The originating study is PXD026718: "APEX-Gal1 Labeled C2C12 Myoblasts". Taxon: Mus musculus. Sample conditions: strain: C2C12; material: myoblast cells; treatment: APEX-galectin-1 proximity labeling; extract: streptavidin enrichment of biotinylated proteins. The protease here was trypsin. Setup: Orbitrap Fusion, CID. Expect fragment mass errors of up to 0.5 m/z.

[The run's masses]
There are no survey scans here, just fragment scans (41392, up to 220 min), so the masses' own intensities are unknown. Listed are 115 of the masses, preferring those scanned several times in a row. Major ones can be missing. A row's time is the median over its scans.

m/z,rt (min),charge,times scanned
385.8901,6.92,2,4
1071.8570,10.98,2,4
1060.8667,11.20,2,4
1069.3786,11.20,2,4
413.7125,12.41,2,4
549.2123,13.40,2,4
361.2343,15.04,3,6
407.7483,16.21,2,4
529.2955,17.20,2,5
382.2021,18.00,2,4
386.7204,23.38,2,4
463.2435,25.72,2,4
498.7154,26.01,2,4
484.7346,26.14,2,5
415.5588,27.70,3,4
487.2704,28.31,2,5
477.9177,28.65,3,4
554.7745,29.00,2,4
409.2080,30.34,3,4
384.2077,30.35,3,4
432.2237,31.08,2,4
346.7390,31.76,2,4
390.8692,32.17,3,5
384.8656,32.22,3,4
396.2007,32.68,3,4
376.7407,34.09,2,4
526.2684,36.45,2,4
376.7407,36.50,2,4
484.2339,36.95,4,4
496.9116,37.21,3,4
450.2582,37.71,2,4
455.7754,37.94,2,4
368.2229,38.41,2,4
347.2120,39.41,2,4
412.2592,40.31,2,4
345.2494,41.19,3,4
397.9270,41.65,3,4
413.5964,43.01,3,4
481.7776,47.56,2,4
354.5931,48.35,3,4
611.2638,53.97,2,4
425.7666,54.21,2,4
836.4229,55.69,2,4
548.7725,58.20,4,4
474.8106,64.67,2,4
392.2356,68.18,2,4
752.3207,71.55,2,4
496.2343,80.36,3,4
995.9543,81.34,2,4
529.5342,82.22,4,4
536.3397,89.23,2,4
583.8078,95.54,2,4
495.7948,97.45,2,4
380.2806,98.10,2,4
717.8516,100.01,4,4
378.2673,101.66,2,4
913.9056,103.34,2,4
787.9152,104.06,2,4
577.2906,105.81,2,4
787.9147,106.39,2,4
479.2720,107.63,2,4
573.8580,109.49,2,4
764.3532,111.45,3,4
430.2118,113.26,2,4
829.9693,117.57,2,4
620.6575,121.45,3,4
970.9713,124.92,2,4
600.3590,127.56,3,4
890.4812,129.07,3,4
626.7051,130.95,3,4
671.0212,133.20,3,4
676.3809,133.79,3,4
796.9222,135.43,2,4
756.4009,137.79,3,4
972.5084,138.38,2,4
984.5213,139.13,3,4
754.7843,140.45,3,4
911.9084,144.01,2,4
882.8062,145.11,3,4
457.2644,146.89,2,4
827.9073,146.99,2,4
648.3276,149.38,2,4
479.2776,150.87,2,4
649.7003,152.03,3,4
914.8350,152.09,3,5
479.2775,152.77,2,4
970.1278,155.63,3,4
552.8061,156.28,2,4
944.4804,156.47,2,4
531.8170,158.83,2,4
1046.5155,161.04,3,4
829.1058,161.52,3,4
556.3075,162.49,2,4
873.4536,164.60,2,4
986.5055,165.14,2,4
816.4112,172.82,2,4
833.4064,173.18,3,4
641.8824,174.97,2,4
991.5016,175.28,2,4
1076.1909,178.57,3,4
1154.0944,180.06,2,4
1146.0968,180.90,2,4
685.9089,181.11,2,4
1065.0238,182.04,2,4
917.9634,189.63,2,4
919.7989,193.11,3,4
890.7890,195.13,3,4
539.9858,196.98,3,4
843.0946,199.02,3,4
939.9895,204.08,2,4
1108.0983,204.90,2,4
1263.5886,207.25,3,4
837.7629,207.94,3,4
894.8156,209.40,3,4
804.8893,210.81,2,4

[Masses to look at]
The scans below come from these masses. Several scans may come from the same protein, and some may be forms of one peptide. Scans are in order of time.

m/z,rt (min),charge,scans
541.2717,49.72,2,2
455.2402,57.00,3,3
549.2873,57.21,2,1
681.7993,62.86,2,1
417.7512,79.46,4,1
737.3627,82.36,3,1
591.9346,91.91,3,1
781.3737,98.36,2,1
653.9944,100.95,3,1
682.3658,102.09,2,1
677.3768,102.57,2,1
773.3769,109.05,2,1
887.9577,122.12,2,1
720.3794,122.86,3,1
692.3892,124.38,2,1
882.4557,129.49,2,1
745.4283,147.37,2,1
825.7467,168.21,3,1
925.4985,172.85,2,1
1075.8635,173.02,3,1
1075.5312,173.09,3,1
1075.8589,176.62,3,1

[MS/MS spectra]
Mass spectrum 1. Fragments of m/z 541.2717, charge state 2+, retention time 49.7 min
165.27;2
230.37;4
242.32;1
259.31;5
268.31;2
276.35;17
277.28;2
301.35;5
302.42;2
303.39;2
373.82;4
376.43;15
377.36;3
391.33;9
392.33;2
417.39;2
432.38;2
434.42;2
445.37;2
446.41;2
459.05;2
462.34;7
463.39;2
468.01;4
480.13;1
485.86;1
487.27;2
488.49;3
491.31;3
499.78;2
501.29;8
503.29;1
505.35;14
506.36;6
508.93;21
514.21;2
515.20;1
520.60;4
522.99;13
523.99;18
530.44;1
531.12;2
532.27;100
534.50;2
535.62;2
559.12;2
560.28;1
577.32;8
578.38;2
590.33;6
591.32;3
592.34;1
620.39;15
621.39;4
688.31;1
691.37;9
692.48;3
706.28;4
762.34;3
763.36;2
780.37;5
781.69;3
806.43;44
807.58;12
Peak assignments:
376.43	y1+
505.35	y2+
620.39	y3+
691.37	y4+
806.43	y5+
276.35	b2+
391.33	b3+
462.34	b4+
577.32	b5+
706.28	b6+
259.31	b2-NH3+
445.37	b4-NH3+
532.27	parent-H2O++
377.36	y1+ M+1
392.33	b3+ M+1
463.39	b4+ M+1
506.36	y2+ M+1
578.38	b5+ M+1
621.39	y3+ M+1
692.48	y4+ M+1
807.58	y5+ M+1
Peptide: FQDADEK[+229.1629]
P(correct): 0.99
From: Endothelin-converting enzyme 1 (Ece1, Q4PZA2)

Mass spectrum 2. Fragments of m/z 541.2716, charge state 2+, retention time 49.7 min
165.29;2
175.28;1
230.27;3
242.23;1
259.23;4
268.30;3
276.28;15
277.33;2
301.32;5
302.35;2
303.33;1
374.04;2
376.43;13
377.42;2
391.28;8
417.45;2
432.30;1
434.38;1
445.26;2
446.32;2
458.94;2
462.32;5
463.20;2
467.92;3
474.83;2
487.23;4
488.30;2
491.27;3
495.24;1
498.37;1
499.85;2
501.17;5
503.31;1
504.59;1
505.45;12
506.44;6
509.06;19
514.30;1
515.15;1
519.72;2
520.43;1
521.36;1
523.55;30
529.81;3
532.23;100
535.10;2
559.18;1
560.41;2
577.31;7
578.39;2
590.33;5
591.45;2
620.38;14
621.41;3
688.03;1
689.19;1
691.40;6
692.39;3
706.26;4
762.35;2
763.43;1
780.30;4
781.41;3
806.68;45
The same precursor as scan 1 and at about the same time. Recurring here: that scan's b4+, b5+, b6+, y1+, y2+, y3+, y4+ and y5+.
Peak assignments:
376.43	y1+
505.45	y2+
620.38	y3+
691.40	y4+
806.68	y5+
467.92	y6++
276.28	b2+
391.28	b3+
462.32	b4+
577.31	b5+
706.26	b6+
259.23	b2-NH3+
532.23	parent-H2O++
377.42	y1+ M+1
463.20	b4+ M+1
506.44	y2+ M+1
578.39	b5+ M+1
621.41	y3+ M+1
692.39	y4+ M+1
Peptide: FQDADEK[+229.1629]
P(correct): 0.99
From: Endothelin-converting enzyme 1 (Ece1, Q4PZA2)

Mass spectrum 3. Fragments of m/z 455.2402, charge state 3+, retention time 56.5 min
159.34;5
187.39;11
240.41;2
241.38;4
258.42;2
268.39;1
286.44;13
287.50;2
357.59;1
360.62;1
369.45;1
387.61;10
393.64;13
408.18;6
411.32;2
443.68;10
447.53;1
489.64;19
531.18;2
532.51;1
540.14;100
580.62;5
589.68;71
Peak assignments:
408.18	y5++
489.64	y6++
540.14	y7++
589.68	y8++
393.64	y8+++
187.39	b2+
286.44	b3+
531.18	y7-H2O++
580.62	y8-H2O++
159.34	a2+
258.42	a3+
387.61	b4+ or y8-H2O+++
Peptide: DAVTYTEHAK[+229.1629]
P(correct): 0.99
From: Histone H4 (H4c1, P62806)

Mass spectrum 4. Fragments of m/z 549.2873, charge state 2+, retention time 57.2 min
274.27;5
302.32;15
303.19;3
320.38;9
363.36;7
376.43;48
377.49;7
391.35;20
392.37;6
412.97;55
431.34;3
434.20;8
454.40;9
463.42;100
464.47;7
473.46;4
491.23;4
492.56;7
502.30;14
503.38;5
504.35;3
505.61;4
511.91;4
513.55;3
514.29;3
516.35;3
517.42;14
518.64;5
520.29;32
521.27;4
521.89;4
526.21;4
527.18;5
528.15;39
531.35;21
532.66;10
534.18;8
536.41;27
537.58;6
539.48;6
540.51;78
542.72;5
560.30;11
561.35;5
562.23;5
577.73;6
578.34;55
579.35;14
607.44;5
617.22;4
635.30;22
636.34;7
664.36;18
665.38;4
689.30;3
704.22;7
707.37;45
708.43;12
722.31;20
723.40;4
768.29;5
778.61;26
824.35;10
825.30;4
Peak assignments:
376.43	y1+
463.42	y2+
578.34	y3+
707.37	y4+
778.61	y5+
320.38	b3+
391.35	b4+
520.29	b5+
635.30	b6+
722.31	b7+
302.32	b3-H2O+
502.30	b5-H2O+
540.51	parent-H2O++
377.49	y1+ M+1
392.37	b4+ M+1
464.47	y2+ M+1
503.38	b5-H2O+ M+1
521.27	b5+ M+1
579.35	y3+ M+1
636.34	b6+ M+1
708.43	y4+ M+1
723.40	b7+ M+1
Peptide: ATFAEDSK[+229.1629]
P(correct): 0.99
From: Endothelin-converting enzyme 1 (Ece1, Q4PZA2)

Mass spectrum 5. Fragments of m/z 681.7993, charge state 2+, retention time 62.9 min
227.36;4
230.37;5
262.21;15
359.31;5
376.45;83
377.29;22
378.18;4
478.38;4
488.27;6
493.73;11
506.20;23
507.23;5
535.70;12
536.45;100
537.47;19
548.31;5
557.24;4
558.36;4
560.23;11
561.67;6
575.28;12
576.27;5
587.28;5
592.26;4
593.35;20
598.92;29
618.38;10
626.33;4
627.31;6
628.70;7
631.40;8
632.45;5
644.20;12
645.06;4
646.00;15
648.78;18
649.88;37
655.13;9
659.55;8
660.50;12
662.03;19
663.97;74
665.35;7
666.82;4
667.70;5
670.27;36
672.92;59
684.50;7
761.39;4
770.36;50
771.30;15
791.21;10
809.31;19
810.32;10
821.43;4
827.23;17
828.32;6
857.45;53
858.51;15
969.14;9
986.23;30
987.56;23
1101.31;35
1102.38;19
Peak assignments:
376.45	y1+
536.45	y2+
770.36	y4+
857.45	y5+
986.23	y6+
493.73	y6++
1101.31	y7+
631.40	y8++
262.21	b2+
506.20	b4+
593.35	b5+
827.23	b7+
987.56	b8+
665.35	y3-H2O+
488.27	b4-H2O+
575.28	b5-H2O+
809.31	b7-H2O+
672.92	parent-H2O++
507.23	b4+ M+1
537.47	y2+ M+1
576.27	b5-H2O+ M+1
771.30	y4+ M+1
810.32	b7-H2O+ M+1
828.32	b7+ M+1
858.51	y5+ M+1
1102.38	y7+ M+1
Peptide: TC[+57.0215]DESSFC[+57.0215]K[+229.1629]
P(correct): 0.99
From: Neutral alpha-glucosidase AB (Ganab, Q8BHN3)

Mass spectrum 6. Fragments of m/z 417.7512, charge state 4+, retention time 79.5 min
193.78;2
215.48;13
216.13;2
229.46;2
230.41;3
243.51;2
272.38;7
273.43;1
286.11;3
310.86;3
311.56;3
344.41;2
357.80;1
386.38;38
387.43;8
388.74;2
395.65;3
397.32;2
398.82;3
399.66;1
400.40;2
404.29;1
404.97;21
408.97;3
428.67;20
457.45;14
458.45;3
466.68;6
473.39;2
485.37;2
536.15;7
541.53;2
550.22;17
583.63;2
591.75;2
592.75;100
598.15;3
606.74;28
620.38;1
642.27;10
Peak assignments:
272.38	y2+
386.38	y3+
550.22	y9++
606.74	y10++
404.97	y10+++
457.45	b2+
536.15	b7++
592.75	b8++
642.27	b9++
428.67	b9+++
387.43	y3+ M+1
458.45	b2+ M+1
Peptide: K[+229.1629]VLFHTDLVNPR
P(correct): 0.70
Also possible: none of these [0.30]
From: Nidogen-2 (Nid2, O88322), if the peptide is right

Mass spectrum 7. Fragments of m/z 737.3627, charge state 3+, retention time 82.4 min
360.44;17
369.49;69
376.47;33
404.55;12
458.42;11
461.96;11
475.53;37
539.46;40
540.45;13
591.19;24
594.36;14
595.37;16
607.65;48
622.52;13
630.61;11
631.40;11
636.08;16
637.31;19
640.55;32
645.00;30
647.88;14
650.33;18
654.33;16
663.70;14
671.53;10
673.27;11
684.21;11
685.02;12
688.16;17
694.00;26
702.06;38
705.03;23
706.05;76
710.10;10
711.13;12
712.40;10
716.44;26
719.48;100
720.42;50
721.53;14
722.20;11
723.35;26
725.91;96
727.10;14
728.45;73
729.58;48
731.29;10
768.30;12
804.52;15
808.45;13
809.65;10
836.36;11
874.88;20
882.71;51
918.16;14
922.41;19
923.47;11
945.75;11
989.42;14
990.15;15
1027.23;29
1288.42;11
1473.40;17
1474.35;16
Peak assignments:
376.47	y1+
539.46	y2+
640.55	y3+
369.49	y4++
808.45	y5+
922.41	y6+
461.96	y6++
650.33	b6+
595.37	b11++
645.00	b12++
702.06	b13++
836.36	b16++
622.52	y3-H2O+
636.08	b12-H2O++
728.45	b14-H2O++
540.45	y2+ M+1
923.47	y6+ M+1
Peptide: MTSGSWTETHAVNAPTYK[+229.1629]
P(correct): 0.99
From: Receptor-type tyrosine-protein phosphatase kappa (Ptprk, P35822)

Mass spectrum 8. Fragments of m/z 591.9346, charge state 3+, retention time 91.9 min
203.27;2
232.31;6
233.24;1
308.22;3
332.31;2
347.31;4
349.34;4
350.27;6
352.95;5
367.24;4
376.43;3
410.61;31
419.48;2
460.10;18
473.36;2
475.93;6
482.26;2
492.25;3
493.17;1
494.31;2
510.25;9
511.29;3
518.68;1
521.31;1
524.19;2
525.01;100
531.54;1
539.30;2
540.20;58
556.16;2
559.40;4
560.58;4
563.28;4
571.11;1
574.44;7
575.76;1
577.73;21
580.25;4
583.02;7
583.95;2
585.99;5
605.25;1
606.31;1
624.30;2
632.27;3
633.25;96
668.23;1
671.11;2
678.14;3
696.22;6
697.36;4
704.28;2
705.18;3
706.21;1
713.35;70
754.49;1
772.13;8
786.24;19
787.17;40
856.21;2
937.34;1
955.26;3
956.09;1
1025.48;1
Peak assignments:
232.31	y2+
347.31	y3+
352.95	y4++
410.61	y5++
460.10	y6++
540.20	y7++
633.25	y8++
786.24	y10++
525.01	y10+++
203.27	b2+
350.27	b3+
510.25	b4+
696.22	b5+
772.13	b10++
492.25	b4-H2O+
482.26	a4+
511.29	b4+ M+1
Peptide: SDFC[+57.0215]WC[+57.0215]VDK[+229.1629]DGR
P(correct): 0.99
From: Nidogen-2 (Nid2, O88322)

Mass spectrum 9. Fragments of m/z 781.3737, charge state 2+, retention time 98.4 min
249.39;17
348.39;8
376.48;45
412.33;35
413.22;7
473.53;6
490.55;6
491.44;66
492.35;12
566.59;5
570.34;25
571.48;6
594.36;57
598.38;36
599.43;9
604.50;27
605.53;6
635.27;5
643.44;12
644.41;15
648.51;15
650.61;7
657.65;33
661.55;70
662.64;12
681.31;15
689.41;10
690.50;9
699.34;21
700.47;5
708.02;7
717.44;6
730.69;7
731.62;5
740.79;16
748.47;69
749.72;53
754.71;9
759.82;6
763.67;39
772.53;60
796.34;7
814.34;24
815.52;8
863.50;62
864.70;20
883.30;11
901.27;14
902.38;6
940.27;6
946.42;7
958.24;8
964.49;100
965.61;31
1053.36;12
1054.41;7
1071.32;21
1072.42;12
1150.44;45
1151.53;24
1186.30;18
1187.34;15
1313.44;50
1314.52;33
Peak assignments:
376.48	y1+
491.44	y2+
604.50	y3+
661.55	y4+
748.47	y5+
863.50	y6+
964.49	y7+
1150.44	y8+
1313.44	y9+
657.65	y9++
412.33	b3+
598.38	b4+
699.34	b5+
814.34	b6+
901.27	b7+
958.24	b8+
1071.32	b9+
1186.30	b10+
643.44	y4-H2O+
644.41	y4-NH3+
946.42	y7-H2O+
648.51	y9-H2O++
681.31	b5-H2O+
796.34	b6-H2O+
883.30	b7-H2O+
940.27	b8-H2O+
1053.36	b9-H2O+
570.34	a4+
772.53	parent-H2O++
413.22	b3+ M+1
492.35	y2+ M+1
599.43	b4+ M+1
605.53	y3+ M+1
662.64	y4+ M+1
700.47	b5+ M+1
815.52	b6+ M+1
902.38	b7+ M+1
965.61	y7+ M+1
1054.41	b9-H2O+ M+1
1072.42	b9+ M+1
1151.53	y8+ M+1
1187.34	b10+ M+1
1314.52	y9+ M+1
Peptide: TM[+15.9949]YWTDSGLDK[+229.1629]
P(correct): 0.99
From: Nidogen-2 (Nid2, O88322)

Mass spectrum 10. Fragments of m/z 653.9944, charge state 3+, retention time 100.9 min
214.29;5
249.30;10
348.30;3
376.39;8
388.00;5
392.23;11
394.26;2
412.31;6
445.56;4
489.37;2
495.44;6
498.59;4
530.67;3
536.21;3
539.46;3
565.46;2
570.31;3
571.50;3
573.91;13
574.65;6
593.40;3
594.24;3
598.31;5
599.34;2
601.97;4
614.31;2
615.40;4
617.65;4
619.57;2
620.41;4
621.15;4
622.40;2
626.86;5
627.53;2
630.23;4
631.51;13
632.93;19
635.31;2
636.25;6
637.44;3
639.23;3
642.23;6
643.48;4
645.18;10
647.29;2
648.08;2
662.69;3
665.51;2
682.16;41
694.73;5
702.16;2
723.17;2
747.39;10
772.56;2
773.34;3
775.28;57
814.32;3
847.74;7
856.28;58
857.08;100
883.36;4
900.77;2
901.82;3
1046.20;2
Against scan 9, the neutral mass is about 398.23 Da heavier. Shared peaks include that scan's b3+, b4+ and b6+. Moved by the same mass, divided by the ion's charge: that scan's y9++ to 856.28 (y12++ here).
Peak assignments:
530.67	y7++
573.91	y8++
631.51	y9++
682.16	y10++
775.28	y11++
856.28	y12++
249.30	b2+
412.31	b3+
598.31	b4+
814.32	b6+
772.56	b11++
394.26	b3-H2O+
599.34	b4+ M+1
Peptide: TM[+15.9949]YWTDSGLDK[+229.1629]IER
P(correct): 0.99
From: Nidogen-2 (Nid2, O88322)

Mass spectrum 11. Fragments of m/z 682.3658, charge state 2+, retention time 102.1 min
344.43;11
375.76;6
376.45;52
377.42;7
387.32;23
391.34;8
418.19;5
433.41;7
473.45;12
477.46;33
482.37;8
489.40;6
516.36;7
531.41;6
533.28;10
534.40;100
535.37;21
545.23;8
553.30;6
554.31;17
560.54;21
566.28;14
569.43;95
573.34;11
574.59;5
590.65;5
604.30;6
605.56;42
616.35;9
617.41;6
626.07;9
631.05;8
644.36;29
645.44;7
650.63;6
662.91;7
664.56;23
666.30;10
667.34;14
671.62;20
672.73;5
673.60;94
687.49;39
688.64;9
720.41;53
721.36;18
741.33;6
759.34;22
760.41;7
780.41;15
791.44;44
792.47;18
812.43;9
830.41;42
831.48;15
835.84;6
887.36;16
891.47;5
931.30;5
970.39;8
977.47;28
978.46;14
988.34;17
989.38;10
Peak assignments:
376.45	y1+
477.46	y2+
534.40	y3+
605.56	y4+
720.41	y5+
791.44	y6+
977.47	y7+
489.40	y7++
569.43	y8++
626.07	y9++
387.32	b3+
573.34	b4+
644.36	b5+
759.34	b6+
830.41	b7+
887.36	b8+
988.34	b9+
516.36	y3-H2O+
741.33	b6-H2O+
812.43	b7-H2O+
970.39	b9-H2O+
545.23	a4+
673.60	parent-H2O++
377.42	y1+ M+1
535.37	y3+ M+1
645.44	b5+ M+1
721.36	y5+ M+1
760.41	b6+ M+1
792.47	y6+ M+1
831.48	b7+ M+1
978.46	y7+ M+1
989.38	b9+ M+1
Peptide: LLC[+57.0215]WADAGTK[+229.1629]
P(correct): 0.99
From: Nidogen-2 (Nid2, O88322)

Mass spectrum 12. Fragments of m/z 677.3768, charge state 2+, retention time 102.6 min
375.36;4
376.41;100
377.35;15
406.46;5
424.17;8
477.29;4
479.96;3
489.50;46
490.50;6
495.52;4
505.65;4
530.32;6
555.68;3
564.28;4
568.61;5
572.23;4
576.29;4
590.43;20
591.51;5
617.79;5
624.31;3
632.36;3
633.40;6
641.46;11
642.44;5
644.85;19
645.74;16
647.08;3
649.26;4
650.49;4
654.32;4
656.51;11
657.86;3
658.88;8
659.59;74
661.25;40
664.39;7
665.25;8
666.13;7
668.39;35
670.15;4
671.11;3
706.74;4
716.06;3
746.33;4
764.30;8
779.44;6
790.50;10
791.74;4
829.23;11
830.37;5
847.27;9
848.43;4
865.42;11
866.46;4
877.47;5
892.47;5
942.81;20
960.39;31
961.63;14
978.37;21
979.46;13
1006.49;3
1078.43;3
Peak assignments:
376.41	y1+
489.50	y2+
590.43	y3+
790.50	y5+
877.47	y6+
1006.49	y7+
477.29	b4+
564.28	b5+
764.30	b7+
865.42	b8+
978.37	b9+
746.33	b7-H2O+
847.27	b8-H2O+
960.39	b9-H2O+
668.39	parent-H2O++
377.35	y1+ M+1
490.50	y2+ M+1
591.51	y3+ M+1
848.43	b8-H2O+ M+1
866.46	b8+ M+1
979.46	b9+ M+1
Peptide: AFEESLSTLK[+229.1629]
P(correct): 0.98
From: Endothelin-converting enzyme 1 (Ece1, Q4PZA2)

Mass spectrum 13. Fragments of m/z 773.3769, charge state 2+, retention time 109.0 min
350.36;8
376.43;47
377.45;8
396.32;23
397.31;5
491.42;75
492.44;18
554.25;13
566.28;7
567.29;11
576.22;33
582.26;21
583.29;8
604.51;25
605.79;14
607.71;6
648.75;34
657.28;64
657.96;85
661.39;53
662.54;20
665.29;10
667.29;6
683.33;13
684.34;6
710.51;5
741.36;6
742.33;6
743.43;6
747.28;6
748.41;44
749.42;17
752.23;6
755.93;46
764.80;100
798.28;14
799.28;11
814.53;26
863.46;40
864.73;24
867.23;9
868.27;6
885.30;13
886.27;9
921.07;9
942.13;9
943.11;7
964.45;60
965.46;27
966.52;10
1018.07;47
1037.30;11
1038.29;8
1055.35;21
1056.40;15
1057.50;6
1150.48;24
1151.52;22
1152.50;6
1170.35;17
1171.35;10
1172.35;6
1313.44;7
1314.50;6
Against scan 9, this peptide measures about 15.99 Da lighter. Recurring here: scan 9's y2+, y3+, y4+, y5+, y6+, y7+, y8+ and y9++. Shifted by that mass: scan 9's b3+ to 396.32, b4+ to 582.26, b5+ to 683.33, b6+ to 798.28, b7+ to 885.30.
Peak assignments:
376.43	y1+
491.42	y2+
604.51	y3+
661.39	y4+
748.41	y5+
863.46	y6+
964.45	y7+
1150.48	y8+
576.22	y8++
657.28	y9++
396.32	b3+
582.26	b4+
683.33	b5+
798.28	b6+
885.30	b7+
942.13	b8+
1055.35	b9+
1170.35	b10+
665.29	b5-H2O+
867.23	b7-H2O+
1037.30	b9-H2O+
554.25	a4+
377.45	y1+ M+1
397.31	b3+ M+1
492.44	y2+ M+1
583.29	b4+ M+1
662.54	y4+ M+1
684.34	b5+ M+1
749.42	y5+ M+1
868.27	b7-H2O+ M+1
886.27	b7+ M+1
943.11	b8+ M+1
965.46	y7+ M+1
1038.29	b9-H2O+ M+1
1056.40	b9+ M+1
1151.52	y8+ M+1
1171.35	b10+ M+1
Peptide: TMYWTDSGLDK[+229.1629]
P(correct): 0.99
From: Nidogen-2 (Nid2, O88322)

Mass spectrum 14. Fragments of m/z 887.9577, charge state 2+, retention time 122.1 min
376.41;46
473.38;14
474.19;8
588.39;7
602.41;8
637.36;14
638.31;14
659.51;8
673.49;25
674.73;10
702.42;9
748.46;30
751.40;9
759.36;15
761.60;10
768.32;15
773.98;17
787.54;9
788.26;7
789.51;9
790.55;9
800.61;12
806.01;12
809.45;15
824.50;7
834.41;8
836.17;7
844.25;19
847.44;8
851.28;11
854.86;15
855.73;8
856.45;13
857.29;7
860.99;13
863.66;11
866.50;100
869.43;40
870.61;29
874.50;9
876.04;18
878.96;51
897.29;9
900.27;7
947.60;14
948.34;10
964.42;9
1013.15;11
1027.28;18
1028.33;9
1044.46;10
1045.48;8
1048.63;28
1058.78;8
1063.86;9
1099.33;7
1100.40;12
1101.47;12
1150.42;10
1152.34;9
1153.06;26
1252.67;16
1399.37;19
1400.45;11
Relative to scan 13, the neutral mass is about 229.16 Da heavier. Recurring here: that scan's y1+, y5+, y7+ and y8+. Moved by the same mass: that scan's b6+ to 1027.28.
Peak assignments:
376.41	y1+
748.46	y5+
964.42	y7+
1150.42	y8+
1027.28	b6+
878.96	parent-H2O++
1028.33	b6+ M+1
Peptide: [+229.1629]-TMYWTDSGLDK[+229.1629]
P(correct): 0.95
From: Nidogen-2 (Nid2, O88322)

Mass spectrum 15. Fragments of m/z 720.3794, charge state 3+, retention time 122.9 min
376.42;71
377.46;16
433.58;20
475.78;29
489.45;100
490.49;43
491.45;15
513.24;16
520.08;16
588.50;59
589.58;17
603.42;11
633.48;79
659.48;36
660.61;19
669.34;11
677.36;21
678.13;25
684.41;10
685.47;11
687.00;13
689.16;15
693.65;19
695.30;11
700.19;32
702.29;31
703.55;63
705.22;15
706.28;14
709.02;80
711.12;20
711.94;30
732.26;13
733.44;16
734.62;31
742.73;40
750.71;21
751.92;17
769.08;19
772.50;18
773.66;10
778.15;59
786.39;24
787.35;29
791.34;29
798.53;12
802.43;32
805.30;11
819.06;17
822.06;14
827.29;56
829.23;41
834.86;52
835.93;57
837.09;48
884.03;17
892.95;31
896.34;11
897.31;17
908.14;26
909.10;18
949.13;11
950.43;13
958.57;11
Peak assignments:
376.42	y1+
489.45	y2+
588.50	y3+
659.48	y4+
520.08	y7++
677.36	y9++
791.34	y11++
834.86	y12++
908.14	y13++
958.57	y14++
687.00	b11++
786.39	b13++
835.93	b14++
377.46	y1+ M+1
490.49	y2+ M+1
589.58	y3+ M+1
660.61	y4+ M+1
Peptide: WGTFSNLWEHNQAVIK[+229.1629]
P(correct): 0.99
From: Endothelin-converting enzyme 1 (Ece1, Q4PZA2)

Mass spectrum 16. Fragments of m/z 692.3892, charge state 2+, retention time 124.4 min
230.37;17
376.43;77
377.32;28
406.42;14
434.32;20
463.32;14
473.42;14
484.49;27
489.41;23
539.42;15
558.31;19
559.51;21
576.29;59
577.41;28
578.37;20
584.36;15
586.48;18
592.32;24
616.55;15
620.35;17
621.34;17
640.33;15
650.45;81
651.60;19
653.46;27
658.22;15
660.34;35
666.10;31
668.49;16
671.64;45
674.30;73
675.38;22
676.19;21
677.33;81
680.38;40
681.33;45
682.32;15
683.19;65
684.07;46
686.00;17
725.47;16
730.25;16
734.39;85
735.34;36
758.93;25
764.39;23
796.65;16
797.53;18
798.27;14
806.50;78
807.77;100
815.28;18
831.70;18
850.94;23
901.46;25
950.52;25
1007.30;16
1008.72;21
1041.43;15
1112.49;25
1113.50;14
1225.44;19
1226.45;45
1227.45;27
Peak assignments:
650.45	y6+
764.39	y7+
950.52	y8+
434.32	b2+
620.35	b3+
734.39	b4+
1041.43	b7+
1112.49	b8+
406.42	a2+
592.32	a3+
683.19	parent-H2O++
651.60	y6+ M+1
735.34	b4+ M+1
1113.50	b8+ M+1
Peptide: [+229.1629]-GFWNPPLAPR
P(correct): 0.98
From: Receptor-type tyrosine-protein phosphatase kappa (Ptprk, P35822)

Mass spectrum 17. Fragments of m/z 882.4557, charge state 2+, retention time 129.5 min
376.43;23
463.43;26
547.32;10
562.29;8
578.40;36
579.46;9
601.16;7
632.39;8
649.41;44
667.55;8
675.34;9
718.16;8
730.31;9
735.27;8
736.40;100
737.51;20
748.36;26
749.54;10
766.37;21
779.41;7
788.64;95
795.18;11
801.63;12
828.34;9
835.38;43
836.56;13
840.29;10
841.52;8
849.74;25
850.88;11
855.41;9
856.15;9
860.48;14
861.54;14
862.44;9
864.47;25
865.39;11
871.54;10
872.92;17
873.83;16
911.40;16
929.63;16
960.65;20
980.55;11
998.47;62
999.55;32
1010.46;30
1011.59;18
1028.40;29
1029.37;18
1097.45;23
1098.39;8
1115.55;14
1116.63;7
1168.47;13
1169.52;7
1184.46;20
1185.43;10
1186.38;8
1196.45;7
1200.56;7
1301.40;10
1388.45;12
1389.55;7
Peak assignments:
376.43	y1+
463.43	y2+
578.40	y3+
649.41	y4+
736.40	y5+
835.38	y6+
998.47	y7+
1184.46	y9+
788.64	y12++
667.55	b6+
766.37	b7+
929.63	b8+
1028.40	b9+
1115.55	b10+
1301.40	b12+
1388.45	b13+
632.39	y4-NH3+
980.55	y7-H2O+
779.41	y12-H2O++
562.29	b5-H2O+
748.36	b7-H2O+
911.40	b8-H2O+
1010.46	b9-H2O+
1168.47	b11-H2O+
1097.45	y8+ or b10-H2O+
579.46	y3+ M+1
737.51	y5+ M+1
749.54	b7-H2O+ M+1
836.56	y6+ M+1
999.55	y7+ M+1
1011.59	b9-H2O+ M+1
1029.37	b9+ M+1
1116.63	b10+ M+1
1169.52	b11-H2O+ M+1
1185.43	y9+ M+1
1389.55	b13+ M+1
Peptide: TSPFFSVYVSADSK[+229.1629]
P(correct): 0.99
From: Endothelin-converting enzyme 1 (Ece1, Q4PZA2)

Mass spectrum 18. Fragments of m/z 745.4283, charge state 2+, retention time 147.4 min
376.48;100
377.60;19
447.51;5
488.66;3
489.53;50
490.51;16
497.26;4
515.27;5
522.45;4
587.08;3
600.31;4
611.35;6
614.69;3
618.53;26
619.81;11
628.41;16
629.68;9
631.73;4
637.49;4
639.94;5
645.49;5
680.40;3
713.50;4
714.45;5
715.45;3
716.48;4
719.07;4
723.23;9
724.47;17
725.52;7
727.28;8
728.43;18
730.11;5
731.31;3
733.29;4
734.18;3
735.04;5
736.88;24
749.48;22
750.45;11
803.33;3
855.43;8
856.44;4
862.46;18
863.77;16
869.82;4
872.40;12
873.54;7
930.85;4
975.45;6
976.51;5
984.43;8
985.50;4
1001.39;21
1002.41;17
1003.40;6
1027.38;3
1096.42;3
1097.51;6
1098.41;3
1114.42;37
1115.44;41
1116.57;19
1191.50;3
Peak assignments:
376.48	y1+
489.53	y2+
618.53	y3+
749.48	y4+
862.46	y5+
515.27	b5+
628.41	b6+
872.40	b8+
1001.39	b9+
1114.42	b10+
497.26	b5-H2O+
611.35	b6-NH3+
724.47	b7-NH3+
855.43	b8-NH3+
984.43	b9-NH3+
1097.51	b10-NH3+
713.50	a7+
377.60	y1+ M+1
490.51	y2+ M+1
725.52	b7-NH3+ M+1
750.45	y4+ M+1
856.44	b8-NH3+ M+1
873.54	b8+ M+1
985.50	b9-NH3+ M+1
1098.41	b10-NH3+ M+1
Peptide: NIASEIIMEIK[+229.1629]
P(correct): 0.99
From: Endothelin-converting enzyme 1 (Ece1, Q4PZA2)

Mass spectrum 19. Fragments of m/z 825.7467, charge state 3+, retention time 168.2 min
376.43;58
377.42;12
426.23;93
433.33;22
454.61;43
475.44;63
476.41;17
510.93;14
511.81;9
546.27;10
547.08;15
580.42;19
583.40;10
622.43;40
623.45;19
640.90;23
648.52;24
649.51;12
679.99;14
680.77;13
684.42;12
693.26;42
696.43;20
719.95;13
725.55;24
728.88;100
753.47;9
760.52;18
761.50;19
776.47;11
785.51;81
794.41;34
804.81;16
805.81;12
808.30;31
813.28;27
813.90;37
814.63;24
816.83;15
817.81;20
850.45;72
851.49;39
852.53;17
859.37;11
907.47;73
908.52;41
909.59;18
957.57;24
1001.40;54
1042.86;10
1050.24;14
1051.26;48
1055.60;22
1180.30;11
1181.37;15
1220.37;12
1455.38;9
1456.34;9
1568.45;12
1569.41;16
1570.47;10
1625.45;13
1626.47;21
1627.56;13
Peak assignments:
376.43	y1+
475.44	y2+
622.43	y3+
753.47	y4+
850.45	y5+
907.47	y6+
454.61	y6++
510.93	y7++
648.52	y10++
693.26	b12++
813.28	b15++
1001.40	b18++
377.42	y1+ M+1
476.41	y2+ M+1
623.45	y3+ M+1
851.49	y5+ M+1
908.52	y6+ M+1
Peptide: FC[+57.0215]VSDTENNLGFALGPMFVK[+229.1629]
P(correct): 0.99
From: Endothelin-converting enzyme 1 (Ece1, Q4PZA2)

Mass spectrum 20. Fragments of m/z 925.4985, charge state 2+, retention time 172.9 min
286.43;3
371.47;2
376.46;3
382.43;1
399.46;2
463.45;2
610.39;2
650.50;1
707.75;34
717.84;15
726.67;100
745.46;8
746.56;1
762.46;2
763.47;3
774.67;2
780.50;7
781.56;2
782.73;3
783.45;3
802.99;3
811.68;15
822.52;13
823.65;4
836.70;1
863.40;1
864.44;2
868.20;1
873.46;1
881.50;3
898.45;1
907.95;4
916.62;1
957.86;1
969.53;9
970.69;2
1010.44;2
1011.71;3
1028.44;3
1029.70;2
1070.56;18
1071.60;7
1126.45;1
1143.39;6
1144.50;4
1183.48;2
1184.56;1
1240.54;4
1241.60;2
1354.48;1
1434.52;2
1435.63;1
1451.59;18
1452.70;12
Peak assignments:
376.46	y1+
463.45	y2+
707.75	y4+
822.52	y5+
969.53	y6+
1070.56	y7+
1451.59	y11+
726.67	y11++
811.68	y13++
399.46	b4+
780.50	b8+
881.50	b9+
1028.44	b10+
1143.39	b11+
763.47	b8-NH3+
1011.71	b10-NH3+
717.84	y11-H2O++ or y11-NH3++
781.56	b8+ M+1
823.65	y5+ M+1
970.69	y6+ M+1
1071.60	y7+ M+1
1144.50	b11+ M+1
1452.70	y11+ M+1
Peptide: DIGLPNGLTFDPFSK[+229.1629]
P(correct): 0.99
From: Nidogen-2 (Nid2, O88322)

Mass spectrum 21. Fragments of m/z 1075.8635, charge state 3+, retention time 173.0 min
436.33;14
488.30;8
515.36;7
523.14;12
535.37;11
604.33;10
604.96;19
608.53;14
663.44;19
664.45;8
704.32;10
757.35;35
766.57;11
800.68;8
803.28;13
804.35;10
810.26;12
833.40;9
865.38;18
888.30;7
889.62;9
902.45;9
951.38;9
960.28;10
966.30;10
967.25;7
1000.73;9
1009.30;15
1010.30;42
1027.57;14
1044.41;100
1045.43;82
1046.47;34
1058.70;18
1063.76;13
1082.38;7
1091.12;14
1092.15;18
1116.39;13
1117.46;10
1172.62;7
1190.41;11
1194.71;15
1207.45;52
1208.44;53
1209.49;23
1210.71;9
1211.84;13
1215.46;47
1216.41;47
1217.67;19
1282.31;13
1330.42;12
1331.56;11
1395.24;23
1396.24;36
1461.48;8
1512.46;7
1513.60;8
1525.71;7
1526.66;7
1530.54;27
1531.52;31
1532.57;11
Peak assignments:
833.40	y7+
1044.41	y9+
1207.45	y10+
604.33	y10++
515.36	b3+
888.30	b6+
1116.39	b8+
1215.46	b9+
1330.42	b10+
1530.54	b12+
902.45	b15++
960.28	b16++
1009.30	b17++
1091.12	b18++
1395.24	b24++
1525.71	b26++
1190.41	y10-NH3+
1461.48	y13-NH3+
1045.43	y9+ M+1
1117.46	b8+ M+1
1331.56	b10+ M+1
1531.52	b12+ M+1
Peptide: [+229.1629]-ATLDEEDLVDSLSEGDVYPNGLQVNFR selected as M+1
P(correct): 0.80
Also possible: [+229.1629]-ATLDEEDLVDSLSEGDVYPN[+0.9840]GLQVNFR [0.05]; none of these [0.15]
A deamidated peptide is hard to tell from a heavier isotope of the unmodified one.
From: Endothelin-converting enzyme 1 (Ece1, Q4PZA2)

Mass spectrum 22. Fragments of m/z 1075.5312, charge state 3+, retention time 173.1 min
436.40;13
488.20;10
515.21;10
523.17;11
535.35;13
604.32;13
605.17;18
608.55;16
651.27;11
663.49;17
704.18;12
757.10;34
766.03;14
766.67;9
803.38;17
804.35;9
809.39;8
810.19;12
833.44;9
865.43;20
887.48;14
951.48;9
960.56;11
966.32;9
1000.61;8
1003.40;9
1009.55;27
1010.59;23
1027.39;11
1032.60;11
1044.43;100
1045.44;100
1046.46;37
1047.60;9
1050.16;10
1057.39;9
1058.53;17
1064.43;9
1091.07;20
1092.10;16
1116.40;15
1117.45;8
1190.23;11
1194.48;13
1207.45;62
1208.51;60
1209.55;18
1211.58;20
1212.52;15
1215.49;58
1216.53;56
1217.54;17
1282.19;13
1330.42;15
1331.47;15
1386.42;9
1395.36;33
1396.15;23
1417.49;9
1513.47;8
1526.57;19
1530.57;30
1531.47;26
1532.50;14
Peak assignments:
535.35	y4+
663.49	y5+
833.44	y7+
1044.43	y9+
1207.45	y10+
604.32	y10++
515.21	b3+
1003.40	b7+
1116.40	b8+
1215.49	b9+
1330.42	b10+
1417.49	b11+
1530.57	b12+
809.39	b13++
1009.55	b17++
1091.07	b18++
1395.36	b24++
1027.39	y9-NH3+
1513.47	b12-NH3+
1000.61	b17-H2O++
1117.45	b8+ M+1
1216.53	b9+ M+1
1331.47	b10+ M+1
1531.47	b12+ M+1
Peptide: [+229.1629]-ATLDEEDLVDSLSEGDVYPNGLQVNFR
P(correct): 0.99
From: Endothelin-converting enzyme 1 (Ece1, Q4PZA2)

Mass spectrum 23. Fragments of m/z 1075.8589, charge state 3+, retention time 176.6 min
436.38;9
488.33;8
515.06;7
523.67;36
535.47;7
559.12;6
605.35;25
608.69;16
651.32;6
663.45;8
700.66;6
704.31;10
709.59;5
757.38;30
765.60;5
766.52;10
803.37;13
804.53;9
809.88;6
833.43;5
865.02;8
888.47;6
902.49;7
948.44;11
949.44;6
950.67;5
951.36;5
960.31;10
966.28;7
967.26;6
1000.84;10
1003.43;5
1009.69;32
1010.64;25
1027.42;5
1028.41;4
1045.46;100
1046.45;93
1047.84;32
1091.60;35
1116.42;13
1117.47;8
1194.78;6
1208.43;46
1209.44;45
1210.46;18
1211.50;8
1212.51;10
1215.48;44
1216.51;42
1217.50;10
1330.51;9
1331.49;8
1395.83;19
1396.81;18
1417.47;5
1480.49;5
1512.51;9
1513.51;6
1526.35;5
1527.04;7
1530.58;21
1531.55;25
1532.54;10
Relative to scan 22, this peptide measures about 0.98 Da heavier. The peaks in common include scan 22's b8+, b9+, b10+, b11+, b12+, b17++, b24++ and y7+.
Peak assignments:
833.43	y7+
1045.46	y9+
523.67	y9++
1208.43	y10+
888.47	b6+
1003.43	b7+
1116.42	b8+
1215.48	b9+
1330.51	b10+
1417.47	b11+
1530.58	b12+
902.49	b15++
960.31	b16++
1009.69	b17++
1395.83	b24++
1526.35	b26++
1027.42	y9-H2O+
865.02	b14-H2O++
948.44	y8+ or y17++
1000.84	b17-H2O++ or b17-NH3++
1117.47	b8+ M+1
1216.51	b9+ M+1
1331.49	b10+ M+1
1531.55	b12+ M+1
Peptide: [+229.1629]-ATLDEEDLVDSLSEGDVYPN[+0.9840]GLQVNFR
P(correct): 0.95
From: Endothelin-converting enzyme 1 (Ece1, Q4PZA2)

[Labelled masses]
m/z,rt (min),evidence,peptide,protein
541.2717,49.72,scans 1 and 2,FQDADEK[+229.1629],Ece1
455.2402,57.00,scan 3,DAVTYTEHAK[+229.1629],H4c1
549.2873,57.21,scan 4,ATFAEDSK[+229.1629],Ece1
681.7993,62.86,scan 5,TC[+57.0215]DESSFC[+57.0215]K[+229.1629],Ganab
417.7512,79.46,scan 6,K[+229.1629]VLFHTDLVNPR (uncertain),"Nid2, if the peptide is right"
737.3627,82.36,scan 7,MTSGSWTETHAVNAPTYK[+229.1629],Ptprk
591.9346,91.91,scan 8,SDFC[+57.0215]WC[+57.0215]VDK[+229.1629]DGR,Nid2
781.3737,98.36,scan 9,TM[+15.9949]YWTDSGLDK[+229.1629],Nid2
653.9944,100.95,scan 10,TM[+15.9949]YWTDSGLDK[+229.1629]IER,Nid2
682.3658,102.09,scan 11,LLC[+57.0215]WADAGTK[+229.1629],Nid2
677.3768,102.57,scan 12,AFEESLSTLK[+229.1629],Ece1
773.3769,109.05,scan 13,TMYWTDSGLDK[+229.1629],Nid2
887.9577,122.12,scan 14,[+229.1629]-TMYWTDSGLDK[+229.1629],Nid2
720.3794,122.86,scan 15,WGTFSNLWEHNQAVIK[+229.1629],Ece1
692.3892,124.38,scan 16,[+229.1629]-GFWNPPLAPR,Ptprk
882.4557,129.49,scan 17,TSPFFSVYVSADSK[+229.1629],Ece1
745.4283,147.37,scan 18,NIASEIIMEIK[+229.1629],Ece1
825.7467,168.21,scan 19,FC[+57.0215]VSDTENNLGFALGPMFVK[+229.1629],Ece1
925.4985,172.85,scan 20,DIGLPNGLTFDPFSK[+229.1629],Nid2
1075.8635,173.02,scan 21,[+229.1629]-ATLDEEDLVDSLSEGDVYPNGLQVNFR selected as M+1 (uncertain),Ece1
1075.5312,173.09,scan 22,[+229.1629]-ATLDEEDLVDSLSEGDVYPNGLQVNFR,Ece1
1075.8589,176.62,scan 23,[+229.1629]-ATLDEEDLVDSLSEGDVYPN[+0.9840]GLQVNFR,Ece1

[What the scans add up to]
- Scans 1, 2, 4, 12, 15, 17, 18, 19, 21, 22 and 23: 8 peptides of Endothelin-converting enzyme 1 (Ece1, Q4PZA2). These scans cover residues 23-49, 145-160, 232-245, 409-415, 433-471 and 473-482 of its 769 residues.
- Scans 7 and 16: 2 peptides of Receptor-type tyrosine-protein phosphatase kappa (Ptprk, P35822). These scans cover residues 331-348 and 694-703 of its 1457 residues.
- Scans 8, 9, 10, 11, 13, 14 and 20: 5 peptides of Nidogen-2 (Nid2, O88322). These scans cover residues 1086-1097, 1227-1240 and 1300-1324 of its 1403 residues. Scan 6 may belong here too.